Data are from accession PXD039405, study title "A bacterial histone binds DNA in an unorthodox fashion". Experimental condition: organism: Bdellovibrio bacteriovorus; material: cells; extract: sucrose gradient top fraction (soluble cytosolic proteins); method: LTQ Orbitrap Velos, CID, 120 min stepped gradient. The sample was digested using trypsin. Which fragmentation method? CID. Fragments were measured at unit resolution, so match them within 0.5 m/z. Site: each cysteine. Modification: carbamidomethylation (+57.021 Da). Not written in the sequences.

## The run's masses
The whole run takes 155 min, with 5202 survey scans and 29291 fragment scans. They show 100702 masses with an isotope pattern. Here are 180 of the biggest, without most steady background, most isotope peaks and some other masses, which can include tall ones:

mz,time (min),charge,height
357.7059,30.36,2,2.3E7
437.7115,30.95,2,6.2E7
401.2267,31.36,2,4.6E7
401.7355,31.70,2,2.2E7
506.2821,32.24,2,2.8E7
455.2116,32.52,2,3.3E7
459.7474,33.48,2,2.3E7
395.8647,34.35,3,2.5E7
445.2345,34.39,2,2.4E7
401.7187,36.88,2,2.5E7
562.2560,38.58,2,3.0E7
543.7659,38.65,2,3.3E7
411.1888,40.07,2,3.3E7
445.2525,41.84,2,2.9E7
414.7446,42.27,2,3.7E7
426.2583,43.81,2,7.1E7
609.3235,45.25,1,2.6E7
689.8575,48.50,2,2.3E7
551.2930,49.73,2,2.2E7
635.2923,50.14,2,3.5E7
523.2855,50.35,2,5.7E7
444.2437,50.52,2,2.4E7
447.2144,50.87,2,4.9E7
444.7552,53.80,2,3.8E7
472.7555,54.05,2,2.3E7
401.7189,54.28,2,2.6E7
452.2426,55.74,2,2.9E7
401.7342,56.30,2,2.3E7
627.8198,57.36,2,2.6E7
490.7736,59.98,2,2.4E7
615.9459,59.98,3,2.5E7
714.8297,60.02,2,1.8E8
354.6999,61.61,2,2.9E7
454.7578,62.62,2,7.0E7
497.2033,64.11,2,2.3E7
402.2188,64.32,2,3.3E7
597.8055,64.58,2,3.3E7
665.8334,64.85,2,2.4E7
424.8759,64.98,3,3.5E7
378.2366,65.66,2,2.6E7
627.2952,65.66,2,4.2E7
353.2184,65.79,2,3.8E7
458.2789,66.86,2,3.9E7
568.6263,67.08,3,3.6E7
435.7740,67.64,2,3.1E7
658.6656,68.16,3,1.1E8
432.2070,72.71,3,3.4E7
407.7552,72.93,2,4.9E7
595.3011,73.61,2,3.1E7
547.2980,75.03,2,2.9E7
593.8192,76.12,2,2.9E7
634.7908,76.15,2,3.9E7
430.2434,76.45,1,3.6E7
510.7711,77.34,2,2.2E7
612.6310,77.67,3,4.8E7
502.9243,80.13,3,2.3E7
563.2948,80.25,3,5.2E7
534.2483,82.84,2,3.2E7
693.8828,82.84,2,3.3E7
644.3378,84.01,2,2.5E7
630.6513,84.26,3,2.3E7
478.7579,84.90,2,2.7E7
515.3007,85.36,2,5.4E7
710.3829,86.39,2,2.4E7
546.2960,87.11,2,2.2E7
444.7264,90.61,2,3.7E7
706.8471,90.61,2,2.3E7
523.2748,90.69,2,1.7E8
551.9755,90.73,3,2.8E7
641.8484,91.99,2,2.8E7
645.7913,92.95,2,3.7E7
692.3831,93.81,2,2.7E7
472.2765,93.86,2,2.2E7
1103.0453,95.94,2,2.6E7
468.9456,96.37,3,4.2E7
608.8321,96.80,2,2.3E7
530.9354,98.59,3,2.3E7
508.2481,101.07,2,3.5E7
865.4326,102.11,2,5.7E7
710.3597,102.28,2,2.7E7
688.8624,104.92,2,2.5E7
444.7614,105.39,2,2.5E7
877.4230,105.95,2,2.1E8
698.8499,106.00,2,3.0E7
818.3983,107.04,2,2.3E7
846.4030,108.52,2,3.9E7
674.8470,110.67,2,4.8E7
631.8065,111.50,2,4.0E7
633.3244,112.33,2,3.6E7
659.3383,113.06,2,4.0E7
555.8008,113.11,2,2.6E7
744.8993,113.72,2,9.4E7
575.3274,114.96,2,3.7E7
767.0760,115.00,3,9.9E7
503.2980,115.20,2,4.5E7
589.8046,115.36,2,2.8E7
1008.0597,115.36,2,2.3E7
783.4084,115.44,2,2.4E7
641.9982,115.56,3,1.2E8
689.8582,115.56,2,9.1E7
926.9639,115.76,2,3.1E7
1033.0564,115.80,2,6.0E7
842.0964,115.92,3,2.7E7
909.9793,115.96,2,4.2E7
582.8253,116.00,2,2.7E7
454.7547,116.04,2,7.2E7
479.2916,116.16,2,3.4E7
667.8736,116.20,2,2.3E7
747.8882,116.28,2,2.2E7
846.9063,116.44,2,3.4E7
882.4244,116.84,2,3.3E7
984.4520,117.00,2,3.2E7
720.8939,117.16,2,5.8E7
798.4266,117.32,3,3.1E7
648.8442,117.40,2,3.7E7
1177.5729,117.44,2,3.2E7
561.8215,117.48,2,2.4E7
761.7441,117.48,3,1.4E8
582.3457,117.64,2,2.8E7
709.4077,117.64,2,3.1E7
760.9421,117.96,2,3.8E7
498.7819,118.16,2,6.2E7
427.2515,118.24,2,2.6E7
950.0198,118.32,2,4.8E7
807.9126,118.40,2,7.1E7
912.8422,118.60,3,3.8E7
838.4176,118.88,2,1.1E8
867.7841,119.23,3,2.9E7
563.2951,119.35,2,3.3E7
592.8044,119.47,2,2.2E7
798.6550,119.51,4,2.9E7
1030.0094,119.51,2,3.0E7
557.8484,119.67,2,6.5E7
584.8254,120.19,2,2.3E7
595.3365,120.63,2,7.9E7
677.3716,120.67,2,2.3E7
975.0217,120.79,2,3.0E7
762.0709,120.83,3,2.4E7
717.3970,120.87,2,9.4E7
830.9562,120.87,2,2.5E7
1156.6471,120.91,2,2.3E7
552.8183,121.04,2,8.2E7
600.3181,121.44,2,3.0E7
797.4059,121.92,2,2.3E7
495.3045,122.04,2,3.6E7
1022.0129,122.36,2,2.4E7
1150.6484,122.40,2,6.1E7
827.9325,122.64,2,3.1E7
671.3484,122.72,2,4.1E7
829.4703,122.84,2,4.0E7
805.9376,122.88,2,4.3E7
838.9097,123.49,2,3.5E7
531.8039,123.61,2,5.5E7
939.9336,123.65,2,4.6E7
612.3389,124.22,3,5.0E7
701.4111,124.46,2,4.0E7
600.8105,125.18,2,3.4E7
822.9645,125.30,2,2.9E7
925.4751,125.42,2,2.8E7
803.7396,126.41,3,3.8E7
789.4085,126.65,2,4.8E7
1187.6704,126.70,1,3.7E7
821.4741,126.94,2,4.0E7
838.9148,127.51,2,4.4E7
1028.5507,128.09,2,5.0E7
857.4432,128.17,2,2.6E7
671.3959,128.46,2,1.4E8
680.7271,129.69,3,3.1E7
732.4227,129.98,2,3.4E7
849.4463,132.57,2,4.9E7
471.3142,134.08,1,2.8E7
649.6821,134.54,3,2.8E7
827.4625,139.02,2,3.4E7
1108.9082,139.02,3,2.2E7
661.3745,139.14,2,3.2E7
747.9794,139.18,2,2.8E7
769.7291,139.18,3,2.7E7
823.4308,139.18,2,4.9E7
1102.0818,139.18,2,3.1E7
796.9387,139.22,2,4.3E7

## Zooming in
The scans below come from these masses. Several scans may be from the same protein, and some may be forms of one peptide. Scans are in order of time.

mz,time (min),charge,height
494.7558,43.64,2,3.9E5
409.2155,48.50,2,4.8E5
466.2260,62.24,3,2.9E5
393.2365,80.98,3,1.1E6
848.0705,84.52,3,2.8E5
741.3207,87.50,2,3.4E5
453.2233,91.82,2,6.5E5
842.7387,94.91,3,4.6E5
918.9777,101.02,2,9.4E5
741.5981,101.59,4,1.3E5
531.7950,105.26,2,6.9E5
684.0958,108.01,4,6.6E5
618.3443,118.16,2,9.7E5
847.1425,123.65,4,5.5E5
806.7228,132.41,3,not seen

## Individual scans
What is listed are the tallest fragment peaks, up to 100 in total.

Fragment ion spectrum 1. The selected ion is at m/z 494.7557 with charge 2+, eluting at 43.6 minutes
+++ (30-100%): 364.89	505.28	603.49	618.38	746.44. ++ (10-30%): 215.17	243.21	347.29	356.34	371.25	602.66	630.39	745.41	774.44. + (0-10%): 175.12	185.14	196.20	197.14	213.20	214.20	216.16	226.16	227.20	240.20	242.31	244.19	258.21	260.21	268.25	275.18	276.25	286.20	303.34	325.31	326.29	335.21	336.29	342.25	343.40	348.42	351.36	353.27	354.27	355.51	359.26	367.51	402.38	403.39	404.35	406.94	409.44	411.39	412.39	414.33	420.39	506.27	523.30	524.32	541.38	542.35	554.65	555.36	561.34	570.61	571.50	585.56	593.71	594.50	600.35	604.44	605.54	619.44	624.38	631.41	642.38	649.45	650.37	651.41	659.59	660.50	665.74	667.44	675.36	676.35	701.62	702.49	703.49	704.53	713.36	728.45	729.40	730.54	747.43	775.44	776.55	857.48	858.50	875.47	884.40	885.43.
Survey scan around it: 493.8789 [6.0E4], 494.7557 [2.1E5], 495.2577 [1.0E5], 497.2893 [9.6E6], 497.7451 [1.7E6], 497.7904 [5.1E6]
Peak labels: 175.12: y1 +R; 347.29: y3 +GD; 505.28: y5 +GT; 618.38: y6 +I; 746.44: y7 +Q; 875.47: y8 +E; 243.21: b2 +LE; 371.25: b3 +Q; 541.38: b5 +IG; 642.38: b6 +T; 600.35: y6-H2O; 728.45: y7-H2O; 729.40: y7-NH3; 364.89: y7-H2O++; 857.48: y8-H2O; 353.27: b3-H2O; 524.32: b5-NH3; 624.38: b6-H2O; 215.17: a2; 506.27: y5 iso1; 542.35: b5 iso1; 619.44: y6 iso1; 730.54: y7-NH3 iso1; 747.43: y7 iso1
Peptide matches:
  LEQIGTGDR | 99%

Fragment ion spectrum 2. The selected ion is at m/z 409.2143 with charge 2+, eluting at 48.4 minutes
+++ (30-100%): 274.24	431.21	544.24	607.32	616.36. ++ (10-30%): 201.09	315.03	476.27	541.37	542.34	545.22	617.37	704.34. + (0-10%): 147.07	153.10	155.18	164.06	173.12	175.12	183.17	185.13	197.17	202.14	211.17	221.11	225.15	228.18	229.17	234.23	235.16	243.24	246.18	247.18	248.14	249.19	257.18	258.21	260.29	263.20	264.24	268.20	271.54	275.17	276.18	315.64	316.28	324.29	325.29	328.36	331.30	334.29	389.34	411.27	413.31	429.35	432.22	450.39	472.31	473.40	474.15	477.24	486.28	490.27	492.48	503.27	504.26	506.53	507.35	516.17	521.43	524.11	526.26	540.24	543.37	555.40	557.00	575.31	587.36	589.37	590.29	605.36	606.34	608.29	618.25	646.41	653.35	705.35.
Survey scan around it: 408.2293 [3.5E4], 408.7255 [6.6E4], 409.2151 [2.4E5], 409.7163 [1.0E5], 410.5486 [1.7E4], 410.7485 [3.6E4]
Peak labels: 175.12: y1 +R; 274.24: y2 +V; 476.27: y4 +SD; 607.32: y5 +M; 704.34: y6 +P; 211.17: b2 +IP; 544.24: b5 +MSD; 324.29: b3-H2O; 526.26: b5-H2O; 183.17: a2; 477.24: y4 iso1; 545.22: b5 iso1; 608.29: y5 iso1; 705.35: y6 iso1
Peptide matches:
  IPMSDVR | 95%

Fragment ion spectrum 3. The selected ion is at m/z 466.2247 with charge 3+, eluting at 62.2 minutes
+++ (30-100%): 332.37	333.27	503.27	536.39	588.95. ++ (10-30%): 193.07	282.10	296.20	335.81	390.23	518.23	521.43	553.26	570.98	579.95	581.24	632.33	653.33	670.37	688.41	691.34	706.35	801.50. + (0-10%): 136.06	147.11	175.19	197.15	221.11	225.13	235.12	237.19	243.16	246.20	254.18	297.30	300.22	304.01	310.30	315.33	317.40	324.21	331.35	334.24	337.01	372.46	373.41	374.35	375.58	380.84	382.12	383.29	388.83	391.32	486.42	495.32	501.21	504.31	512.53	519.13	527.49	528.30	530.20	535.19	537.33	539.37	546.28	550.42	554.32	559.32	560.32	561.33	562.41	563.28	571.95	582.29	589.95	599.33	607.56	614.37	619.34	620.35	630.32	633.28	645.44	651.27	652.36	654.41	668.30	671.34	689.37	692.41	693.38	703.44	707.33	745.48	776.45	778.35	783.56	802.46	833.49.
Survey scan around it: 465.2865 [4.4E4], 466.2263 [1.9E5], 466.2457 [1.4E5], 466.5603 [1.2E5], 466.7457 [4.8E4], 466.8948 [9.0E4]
Peak labels: 147.11: y1 +K; 333.27: y2 +W; 390.23: y3 +G; 518.23: y4 +Q; 619.34: y5 +T; 706.35: y6 +S; 588.95: y10++; 670.37: y11++ +Y; 221.11: b2 +GY; 691.34: b6; 778.35: b7 +S; 579.95: y10-H2O++; 193.07: a2; 136.06: imm. Y; 391.32: y3 iso1; 519.13: y4 iso1; 692.41: b6 iso1; 707.33: y6 iso1
Peptide matches:
  GYVHYASTQGWK | 99%

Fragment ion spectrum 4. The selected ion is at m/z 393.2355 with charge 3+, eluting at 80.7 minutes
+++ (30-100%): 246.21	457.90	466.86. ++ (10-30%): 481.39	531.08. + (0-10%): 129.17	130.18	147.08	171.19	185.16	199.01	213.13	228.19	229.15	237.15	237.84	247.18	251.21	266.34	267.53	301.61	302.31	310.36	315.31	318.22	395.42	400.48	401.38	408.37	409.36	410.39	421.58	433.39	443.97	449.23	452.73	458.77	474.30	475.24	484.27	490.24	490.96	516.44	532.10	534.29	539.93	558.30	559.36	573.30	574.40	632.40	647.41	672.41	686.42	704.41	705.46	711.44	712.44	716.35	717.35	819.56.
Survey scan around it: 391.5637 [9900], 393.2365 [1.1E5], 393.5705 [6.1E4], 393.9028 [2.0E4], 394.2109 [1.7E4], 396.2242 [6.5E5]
Peak labels: 147.08: y1 +K; 246.21: y2 +V; 474.30: y4 +ID; 632.40: y6 +TG; 490.24: y9++ +HLP; 539.93: y10++ +V; 199.01: b2 +VV; 449.23: b4 +HL; 647.41: b6 +PT; 704.41: b7 +G; 409.36: b8++ +I; 466.86: b9++ +D; 129.17: y1-H2O; 228.19: y2-H2O; 481.39: y9-H2O++; 531.08: y10-H2O++; 457.90: b9-H2O++; 171.19: a2; 475.24: y4 iso1; 705.46: b7 iso1
Peptide matches:
  VVHLPTGIDVK | 70%
  VVHIPTGIDVK | 25%
Mass alone cannot separate the I and L versions.

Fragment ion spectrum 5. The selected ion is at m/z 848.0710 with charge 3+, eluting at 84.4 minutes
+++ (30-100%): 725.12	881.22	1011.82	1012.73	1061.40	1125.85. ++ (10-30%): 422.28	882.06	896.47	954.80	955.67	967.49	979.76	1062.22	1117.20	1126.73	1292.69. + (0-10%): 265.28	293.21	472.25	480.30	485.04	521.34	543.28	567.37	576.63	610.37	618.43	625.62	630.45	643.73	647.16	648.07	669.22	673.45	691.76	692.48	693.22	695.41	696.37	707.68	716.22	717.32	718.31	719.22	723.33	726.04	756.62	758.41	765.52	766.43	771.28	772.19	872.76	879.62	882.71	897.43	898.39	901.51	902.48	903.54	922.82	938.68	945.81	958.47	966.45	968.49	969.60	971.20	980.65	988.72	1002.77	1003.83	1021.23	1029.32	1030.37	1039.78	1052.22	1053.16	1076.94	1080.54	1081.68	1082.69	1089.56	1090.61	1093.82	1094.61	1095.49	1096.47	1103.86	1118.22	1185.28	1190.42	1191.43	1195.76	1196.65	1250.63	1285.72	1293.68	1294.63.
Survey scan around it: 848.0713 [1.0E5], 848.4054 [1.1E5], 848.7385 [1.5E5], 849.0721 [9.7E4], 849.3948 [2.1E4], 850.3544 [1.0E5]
Peak labels: 567.37: y4; 695.41: y5 +Q; 896.47: y7 +SN; 967.49: y8 +A; 1080.54: y9 +I; 1292.69: y11 +PD; 725.12: y12++ +R; 881.22: y15++ +ALQ; 954.80: y16++ +M(+15.99); 1011.82: y17++ +N; 1061.40: y18++ +V; 1125.85: y19++ +E; 293.21: b2 +YE; 422.28: b3 +E; 521.34: b4 +V; 966.45: b8; 1250.63: b10 +QR; 979.76: b17-H2O++; 696.37: y5 iso1; 897.43: y7 iso1; 968.49: y8 iso1; 1081.68: y9 iso1; 1293.68: y11 iso1
Peptide matches:
  YEEVNM(+15.99)ALQRPDIASNQTQYR | 99%

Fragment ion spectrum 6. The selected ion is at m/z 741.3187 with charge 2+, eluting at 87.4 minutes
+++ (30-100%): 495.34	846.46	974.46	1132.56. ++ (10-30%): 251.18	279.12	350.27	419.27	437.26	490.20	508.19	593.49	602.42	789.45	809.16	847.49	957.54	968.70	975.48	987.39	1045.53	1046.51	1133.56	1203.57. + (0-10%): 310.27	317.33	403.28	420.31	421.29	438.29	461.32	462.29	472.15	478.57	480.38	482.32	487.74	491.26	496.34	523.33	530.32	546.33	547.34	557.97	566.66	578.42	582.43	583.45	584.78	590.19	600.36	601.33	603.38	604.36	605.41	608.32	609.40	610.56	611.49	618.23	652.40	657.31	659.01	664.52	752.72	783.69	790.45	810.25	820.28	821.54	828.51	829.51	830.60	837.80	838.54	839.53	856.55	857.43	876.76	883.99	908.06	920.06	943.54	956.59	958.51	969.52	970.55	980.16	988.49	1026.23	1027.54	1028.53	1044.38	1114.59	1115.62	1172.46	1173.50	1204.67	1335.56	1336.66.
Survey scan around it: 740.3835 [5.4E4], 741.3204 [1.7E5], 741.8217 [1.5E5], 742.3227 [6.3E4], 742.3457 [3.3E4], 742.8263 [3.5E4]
Peak labels: 310.27: y2 +YK; 438.29: y3 +Q; 495.34: y4 +G; 789.45: y6 +YM; 846.46: y7 +G; 974.46: y8 +Q; 1045.53: y9 +A; 1132.56: y10 +S; 1203.57: y11 +A; 602.42: y11++; 279.12: b2 +DY; 350.27: b3 +A; 437.26: b4 +S; 508.19: b5 +A; 987.39: b9; 1044.38: b10 +G; 1172.46: b11 +Q; 1335.56: b12 +Y; 609.40: y5-NH3; 957.54: y8-NH3; 1028.53: y9-NH3; 1114.59: y10-H2O; 1115.62: y10-NH3; 593.49: y11-H2O++; 419.27: b4-H2O; 490.20: b5-H2O; 618.23: b6-H2O; 251.18: a2; 496.34: y4 iso1; 790.45: y6 iso1; 847.49: y7 iso1; 958.51: y8-NH3 iso1; 975.48: y8 iso1; 988.49: b9 iso1; 1046.51: y9 iso1; 1133.56: y10 iso1; 1173.50: b11 iso1; 1204.67: y11 iso1; 1336.66: b12 iso1
Peptide matches:
  DYASAQGYMGQYK | 99%

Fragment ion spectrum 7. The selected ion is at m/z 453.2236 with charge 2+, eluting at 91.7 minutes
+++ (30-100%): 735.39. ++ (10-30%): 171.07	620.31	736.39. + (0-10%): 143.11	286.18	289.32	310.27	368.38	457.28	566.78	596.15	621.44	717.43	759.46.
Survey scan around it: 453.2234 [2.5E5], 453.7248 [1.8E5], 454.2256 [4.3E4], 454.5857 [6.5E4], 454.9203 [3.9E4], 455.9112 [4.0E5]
Peak labels: 310.27: y2 +YK; 457.28: y3 +F; 620.31: y4 +Y; 735.39: y5 +D; 171.07: b2 +GL; 286.18: b3 +D; 759.46: b6 +YFY; 717.43: y5-H2O; 143.11: a2; 621.44: y4 iso1; 736.39: y5 iso1
Peptide matches:
  GLDYFYK | 99%

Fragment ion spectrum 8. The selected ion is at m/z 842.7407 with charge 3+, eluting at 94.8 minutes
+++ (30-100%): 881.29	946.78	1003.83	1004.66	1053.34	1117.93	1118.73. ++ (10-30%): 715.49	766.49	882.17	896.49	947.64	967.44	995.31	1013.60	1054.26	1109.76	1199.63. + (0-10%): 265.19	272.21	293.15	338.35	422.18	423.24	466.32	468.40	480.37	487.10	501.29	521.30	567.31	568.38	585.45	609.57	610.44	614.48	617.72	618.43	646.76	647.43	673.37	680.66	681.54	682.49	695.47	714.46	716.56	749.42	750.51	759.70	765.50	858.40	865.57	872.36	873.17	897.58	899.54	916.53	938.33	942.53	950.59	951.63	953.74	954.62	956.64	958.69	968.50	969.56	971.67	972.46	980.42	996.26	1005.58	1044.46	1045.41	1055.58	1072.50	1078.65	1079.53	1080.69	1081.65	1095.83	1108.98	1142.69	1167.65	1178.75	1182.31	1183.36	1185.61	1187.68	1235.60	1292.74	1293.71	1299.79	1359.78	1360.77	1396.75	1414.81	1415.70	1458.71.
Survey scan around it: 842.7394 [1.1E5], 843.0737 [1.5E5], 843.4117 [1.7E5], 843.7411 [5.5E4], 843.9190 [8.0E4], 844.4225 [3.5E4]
Relative to scan 5, the neutral mass is about 15.99 Da lighter. Shared peaks include that scan's b4, y4, y5, y7, y8, y9, y11 and y15++. Shifted by that mass, divided by the ion's charge: scan 5's y16++ to 946.78, y17++ to 1003.83, y18++ to 1053.34, y19++ to 1117.93.
Peak labels: 338.35: y2 +YR; 466.32: y3 +Q; 567.31: y4 +T; 695.47: y5 +Q; 896.49: y7 +SN; 967.44: y8 +A; 1080.69: y9 +I; 1292.74: y11 +PD; 881.29: y15++; 946.78: y16++ +M; 1003.83: y17++ +N; 1053.34: y18++ +V; 1117.93: y19++ +E; 1182.31: y20++ +E; 293.15: b2 +YE; 422.18: b3 +E; 521.30: b4 +V; 766.49: b6 +NM; 1078.65: b9 +ALQ; 916.53: b16++; 265.19: a2; 1108.98: y19-H2O++ or y19-NH3++; 423.24: b3 iso1; 897.58: y7 iso1; 968.50: y8 iso1; 1081.65: y9 iso1; 1293.71: y11 iso1
Peptide matches:
  YEEVNMALQRPDIASNQTQYR | 99%

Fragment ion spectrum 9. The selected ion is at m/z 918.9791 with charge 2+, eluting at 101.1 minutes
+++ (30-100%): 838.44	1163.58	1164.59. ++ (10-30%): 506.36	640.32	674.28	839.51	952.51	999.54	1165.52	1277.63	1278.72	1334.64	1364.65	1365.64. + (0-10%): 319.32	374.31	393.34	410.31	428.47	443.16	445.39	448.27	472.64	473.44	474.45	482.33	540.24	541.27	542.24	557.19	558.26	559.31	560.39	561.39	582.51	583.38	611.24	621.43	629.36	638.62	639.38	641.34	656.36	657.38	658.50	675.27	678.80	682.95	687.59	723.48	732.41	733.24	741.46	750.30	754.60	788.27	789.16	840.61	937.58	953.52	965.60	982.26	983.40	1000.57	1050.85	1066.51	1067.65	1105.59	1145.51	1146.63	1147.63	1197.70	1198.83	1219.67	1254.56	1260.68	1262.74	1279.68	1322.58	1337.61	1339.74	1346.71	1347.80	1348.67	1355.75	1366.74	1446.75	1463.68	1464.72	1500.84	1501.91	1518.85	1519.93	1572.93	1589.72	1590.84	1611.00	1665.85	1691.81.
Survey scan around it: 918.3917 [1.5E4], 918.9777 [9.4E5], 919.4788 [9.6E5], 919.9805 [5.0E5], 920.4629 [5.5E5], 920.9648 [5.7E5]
Peak labels: 319.32: y3 +ATK; 482.33: y4 +Y; 640.32: y6 +GT; 741.46: y7 +T; 838.44: y8 +P; 952.51: y9 +N; 1066.51: y10 +N; 1163.58: y11 +P; 1277.63: y12 +N; 639.38: y12++; 1364.65: y13 +S; 682.95: y13++; 1463.68: y14 +V; 732.41: y14++; 374.31: b3 +LIF; 473.44: b4 +V; 560.39: b5 +S; 999.54: b9; 1197.70: b11 +PT; 1355.75: b13 +GT; 1518.85: b14 +Y; 1589.72: b15 +A; 1145.51: y11-H2O; 1146.63: y11-NH3; 1260.68: y12-NH3; 1346.71: y13-H2O; 1446.75: y14-NH3; 656.36: b6-H2O; 657.38: b6-NH3; 1500.84: b14-H2O; 445.39: a4; 641.34: y6 iso1; 658.50: b6-NH3 iso1; 839.51: y8 iso1; 953.52: y9 iso1; 1000.57: b9 iso1; 1067.65: y10 iso1; 1147.63: y11-NH3 iso1; 1164.59: y11 iso1; 1198.83: b11 iso1; 1278.72: y12 iso1; 1365.64: y13 iso1; 1501.91: b14-H2O iso1; 1519.93: b14 iso1; 1590.84: b15 iso1
Peptide matches:
  LIFVSNPNNPTGTYATK | 99%

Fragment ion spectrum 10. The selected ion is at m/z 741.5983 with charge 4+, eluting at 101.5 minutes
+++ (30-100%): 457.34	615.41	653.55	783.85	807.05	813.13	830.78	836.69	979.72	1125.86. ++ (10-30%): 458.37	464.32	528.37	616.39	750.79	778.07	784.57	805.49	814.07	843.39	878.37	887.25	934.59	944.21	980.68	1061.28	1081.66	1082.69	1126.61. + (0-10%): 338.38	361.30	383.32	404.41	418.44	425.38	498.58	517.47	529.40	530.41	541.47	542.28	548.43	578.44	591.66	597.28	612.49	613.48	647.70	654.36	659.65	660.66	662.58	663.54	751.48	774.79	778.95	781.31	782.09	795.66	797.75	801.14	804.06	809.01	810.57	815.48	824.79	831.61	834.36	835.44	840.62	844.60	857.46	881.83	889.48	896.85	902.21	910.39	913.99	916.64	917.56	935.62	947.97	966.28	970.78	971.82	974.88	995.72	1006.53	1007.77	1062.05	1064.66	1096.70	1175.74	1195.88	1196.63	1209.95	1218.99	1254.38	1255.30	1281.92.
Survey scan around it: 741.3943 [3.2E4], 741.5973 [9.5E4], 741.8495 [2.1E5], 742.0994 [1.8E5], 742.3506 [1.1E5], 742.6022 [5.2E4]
Peak labels: 457.34: y4; 528.37: y5 +A; 615.41: y6 +S; 1006.53: y9 +YEV; 663.54: b11++; 778.07: b14++ +SAA; 887.25: b16++ +AF; 944.21: b17++ +N; 979.72: b18++ +A; 653.55: b18+++; 1061.28: b19++ +Y; 1125.86: b20++ +E; 750.79: b20+++; 783.85: b21+++ +V; 1254.38: b23++ +SA; 836.69: b23+++; 813.13: b22+++ or b15++; 843.39: y8 or y24+++; 458.37: y4 iso1; 529.40: y5 iso1; 616.39: y6 iso1
Peptide matches:
  IYCEHHDGVLTSAAAFNAYEVSAPANR | 99%

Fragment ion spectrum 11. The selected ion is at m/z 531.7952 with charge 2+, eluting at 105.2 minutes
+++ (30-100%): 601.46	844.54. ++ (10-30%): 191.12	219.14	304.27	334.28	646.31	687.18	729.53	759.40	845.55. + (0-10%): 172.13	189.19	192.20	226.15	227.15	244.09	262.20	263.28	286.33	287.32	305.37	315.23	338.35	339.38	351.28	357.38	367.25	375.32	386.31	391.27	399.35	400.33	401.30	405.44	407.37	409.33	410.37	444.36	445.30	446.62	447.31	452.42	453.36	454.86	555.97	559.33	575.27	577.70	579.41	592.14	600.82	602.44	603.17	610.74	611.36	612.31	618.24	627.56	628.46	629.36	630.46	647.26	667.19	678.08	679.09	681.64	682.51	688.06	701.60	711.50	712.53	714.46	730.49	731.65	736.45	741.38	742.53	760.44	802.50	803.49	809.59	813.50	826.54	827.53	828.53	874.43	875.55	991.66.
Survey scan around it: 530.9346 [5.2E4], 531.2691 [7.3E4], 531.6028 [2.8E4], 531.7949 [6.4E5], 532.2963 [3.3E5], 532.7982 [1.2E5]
Peak labels: no assignments
Peptide matches: unidentified

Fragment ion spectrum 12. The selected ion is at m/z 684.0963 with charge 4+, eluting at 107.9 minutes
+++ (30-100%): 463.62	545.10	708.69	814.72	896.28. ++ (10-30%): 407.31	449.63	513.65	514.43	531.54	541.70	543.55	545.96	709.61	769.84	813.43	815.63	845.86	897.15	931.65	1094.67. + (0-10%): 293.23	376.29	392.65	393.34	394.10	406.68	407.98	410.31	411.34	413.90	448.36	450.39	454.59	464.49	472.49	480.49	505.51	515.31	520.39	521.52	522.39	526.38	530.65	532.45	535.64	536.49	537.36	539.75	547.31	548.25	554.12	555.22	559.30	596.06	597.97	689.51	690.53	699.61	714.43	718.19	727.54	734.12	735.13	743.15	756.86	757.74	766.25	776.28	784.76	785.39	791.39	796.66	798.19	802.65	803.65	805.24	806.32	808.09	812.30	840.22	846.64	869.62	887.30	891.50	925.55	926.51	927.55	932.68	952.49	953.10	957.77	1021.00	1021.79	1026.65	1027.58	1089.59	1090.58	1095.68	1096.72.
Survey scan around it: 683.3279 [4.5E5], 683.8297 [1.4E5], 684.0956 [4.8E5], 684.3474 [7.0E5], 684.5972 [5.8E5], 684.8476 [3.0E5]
Peak labels: 448.36: y4; 689.51: y6 +LQ; 802.65: y7 +L; 931.65: y8 +E; 1094.67: y9 +Y; 814.72: y14++; 543.55: y14+++; 896.28: y15++ +Y; 769.84: y19+++; 845.86: y21+++ +LD; 554.12: b9++; 410.31: b4-H2O; 813.43: b7-NH3; 926.51: b8-NH3; 699.61: b12-H2O++ or y12-H2O++; 708.69: y12++ or b12++; 803.65: y7 iso1; 927.55: b8-NH3 iso1; 932.68: y8 iso1; 1095.68: y9 iso1
Peptide matches:
  QALDHQHLYPDPSHYELLQTLSK | 99%

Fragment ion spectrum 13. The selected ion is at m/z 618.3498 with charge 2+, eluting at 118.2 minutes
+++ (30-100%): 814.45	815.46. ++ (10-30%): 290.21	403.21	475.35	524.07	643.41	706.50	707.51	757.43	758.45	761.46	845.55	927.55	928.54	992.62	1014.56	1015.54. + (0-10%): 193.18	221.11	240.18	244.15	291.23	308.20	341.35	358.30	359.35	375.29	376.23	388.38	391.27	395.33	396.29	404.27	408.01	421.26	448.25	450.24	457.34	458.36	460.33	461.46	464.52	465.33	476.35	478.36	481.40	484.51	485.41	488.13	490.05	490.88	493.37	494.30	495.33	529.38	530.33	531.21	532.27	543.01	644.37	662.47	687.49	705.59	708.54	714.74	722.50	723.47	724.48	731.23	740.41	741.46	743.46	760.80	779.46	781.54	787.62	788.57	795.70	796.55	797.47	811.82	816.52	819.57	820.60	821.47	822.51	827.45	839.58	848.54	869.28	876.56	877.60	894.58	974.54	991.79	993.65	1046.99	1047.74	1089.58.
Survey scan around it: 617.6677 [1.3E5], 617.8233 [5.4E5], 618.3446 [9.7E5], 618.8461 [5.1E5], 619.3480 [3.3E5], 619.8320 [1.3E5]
Peak labels: no assignments
Peptide matches: no confident match

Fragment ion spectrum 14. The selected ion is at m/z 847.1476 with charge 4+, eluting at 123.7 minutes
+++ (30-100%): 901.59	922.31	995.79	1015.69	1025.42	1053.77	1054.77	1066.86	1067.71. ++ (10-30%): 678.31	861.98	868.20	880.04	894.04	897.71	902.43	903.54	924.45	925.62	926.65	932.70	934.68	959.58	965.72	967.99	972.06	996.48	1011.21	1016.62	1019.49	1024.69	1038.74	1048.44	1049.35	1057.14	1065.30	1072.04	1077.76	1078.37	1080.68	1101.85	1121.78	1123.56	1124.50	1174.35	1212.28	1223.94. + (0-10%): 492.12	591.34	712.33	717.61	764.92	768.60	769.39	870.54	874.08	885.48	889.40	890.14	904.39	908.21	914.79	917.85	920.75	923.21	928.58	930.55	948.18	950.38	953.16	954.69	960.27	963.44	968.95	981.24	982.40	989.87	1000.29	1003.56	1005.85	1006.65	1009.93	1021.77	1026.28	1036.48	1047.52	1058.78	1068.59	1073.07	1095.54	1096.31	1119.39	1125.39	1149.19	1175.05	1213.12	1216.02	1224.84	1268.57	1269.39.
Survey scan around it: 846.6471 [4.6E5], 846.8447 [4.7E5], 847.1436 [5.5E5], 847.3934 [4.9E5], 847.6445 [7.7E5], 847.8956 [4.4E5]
Peak labels: no assignments
Peptide matches: no confident match

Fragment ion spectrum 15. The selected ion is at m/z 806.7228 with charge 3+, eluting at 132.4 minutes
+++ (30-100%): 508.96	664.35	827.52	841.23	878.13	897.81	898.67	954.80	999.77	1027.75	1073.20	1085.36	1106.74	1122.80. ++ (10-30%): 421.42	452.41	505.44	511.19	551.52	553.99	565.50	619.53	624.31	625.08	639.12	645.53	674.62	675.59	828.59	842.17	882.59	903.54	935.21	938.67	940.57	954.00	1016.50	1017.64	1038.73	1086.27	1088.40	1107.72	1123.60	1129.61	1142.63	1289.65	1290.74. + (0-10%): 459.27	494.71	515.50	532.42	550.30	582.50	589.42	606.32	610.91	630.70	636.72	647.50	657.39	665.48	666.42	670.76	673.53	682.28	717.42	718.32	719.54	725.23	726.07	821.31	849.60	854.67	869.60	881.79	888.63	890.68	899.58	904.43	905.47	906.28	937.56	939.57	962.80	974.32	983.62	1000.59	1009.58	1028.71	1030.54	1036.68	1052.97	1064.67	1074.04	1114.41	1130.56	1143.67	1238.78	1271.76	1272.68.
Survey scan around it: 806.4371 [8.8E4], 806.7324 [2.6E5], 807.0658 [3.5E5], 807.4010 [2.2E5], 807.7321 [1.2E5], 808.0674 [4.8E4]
Peak labels: 421.42: y3 +FVR; 550.30: y4 +E; 664.35: y5 +N; 827.52: y6 +Y; 1027.75: y8 +EA; 1142.63: y9 +D; 1289.65: y10 +F; 645.53: y10++; 657.39: b6; 903.54: b8 +VM(+15.99); 452.41: b8++; 1016.50: b9 +I; 508.96: b9++; 1129.61: b10 +I; 565.50: b10++; 639.12: b11++ +F; 878.13: b15++; 935.21: b16++ +N; 999.77: b17++ +E; 1073.20: b18++ +F; 1122.80: b19++ +V; 532.42: y4-H2O; 1009.58: y8-H2O; 665.48: y5 iso1; 828.59: y6 iso1; 904.43: b8 iso1; 1028.71: y8 iso1; 1130.56: b10 iso1; 1143.67: y9 iso1; 1290.74: y10 iso1
Peptide matches:
  VGNRDDVM(+15.99)IIFDEAYNEFVR | 90%

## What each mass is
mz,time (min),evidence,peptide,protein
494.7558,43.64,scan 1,LEQIGTGDR,prfA
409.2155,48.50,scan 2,IPMSDVR,prfA (or a close relative)
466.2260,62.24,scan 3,GYVHYASTQGWK,prfA
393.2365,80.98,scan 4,VVHLPTGIDVK (I or L uncertain),prfA
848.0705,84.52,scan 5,YEEVNM(+15.99)ALQRPDIASNQTQYR,prfA
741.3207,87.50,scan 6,DYASAQGYMGQYK,hisC
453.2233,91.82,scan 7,GLDYFYK,hisC
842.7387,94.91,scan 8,YEEVNMALQRPDIASNQTQYR,prfA
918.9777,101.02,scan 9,LIFVSNPNNPTGTYATK,hisC
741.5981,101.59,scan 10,IYCEHHDGVLTSAAAFNAYEVSAPANR,hisC
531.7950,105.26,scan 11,unknown,-
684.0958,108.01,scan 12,QALDHQHLYPDPSHYELLQTLSK,hisC
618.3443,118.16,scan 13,unknown,-
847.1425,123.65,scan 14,unknown,-
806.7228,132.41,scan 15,VGNRDDVM(+15.99)IIFDEAYNEFVR,hisC

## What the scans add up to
- Scans 1, 2, 3, 4, 5 and 8: 5 peptides of Peptide chain release factor 1 (prfA, Q6MRK9). These scans cover residues 12-32, 133-144, 215-221, 244-254 and 293-301 of its 357 residues. 1 of the peptides could also come from a close relative.
- Scans 6, 7, 9, 10, 12 and 15: 6 peptides of Histidinol-phosphate aminotransferase (hisC, P60998). These scans cover residues 53-75, 100-126, 159-175, 185-204, 207-219 and 288-294 of its 372 residues.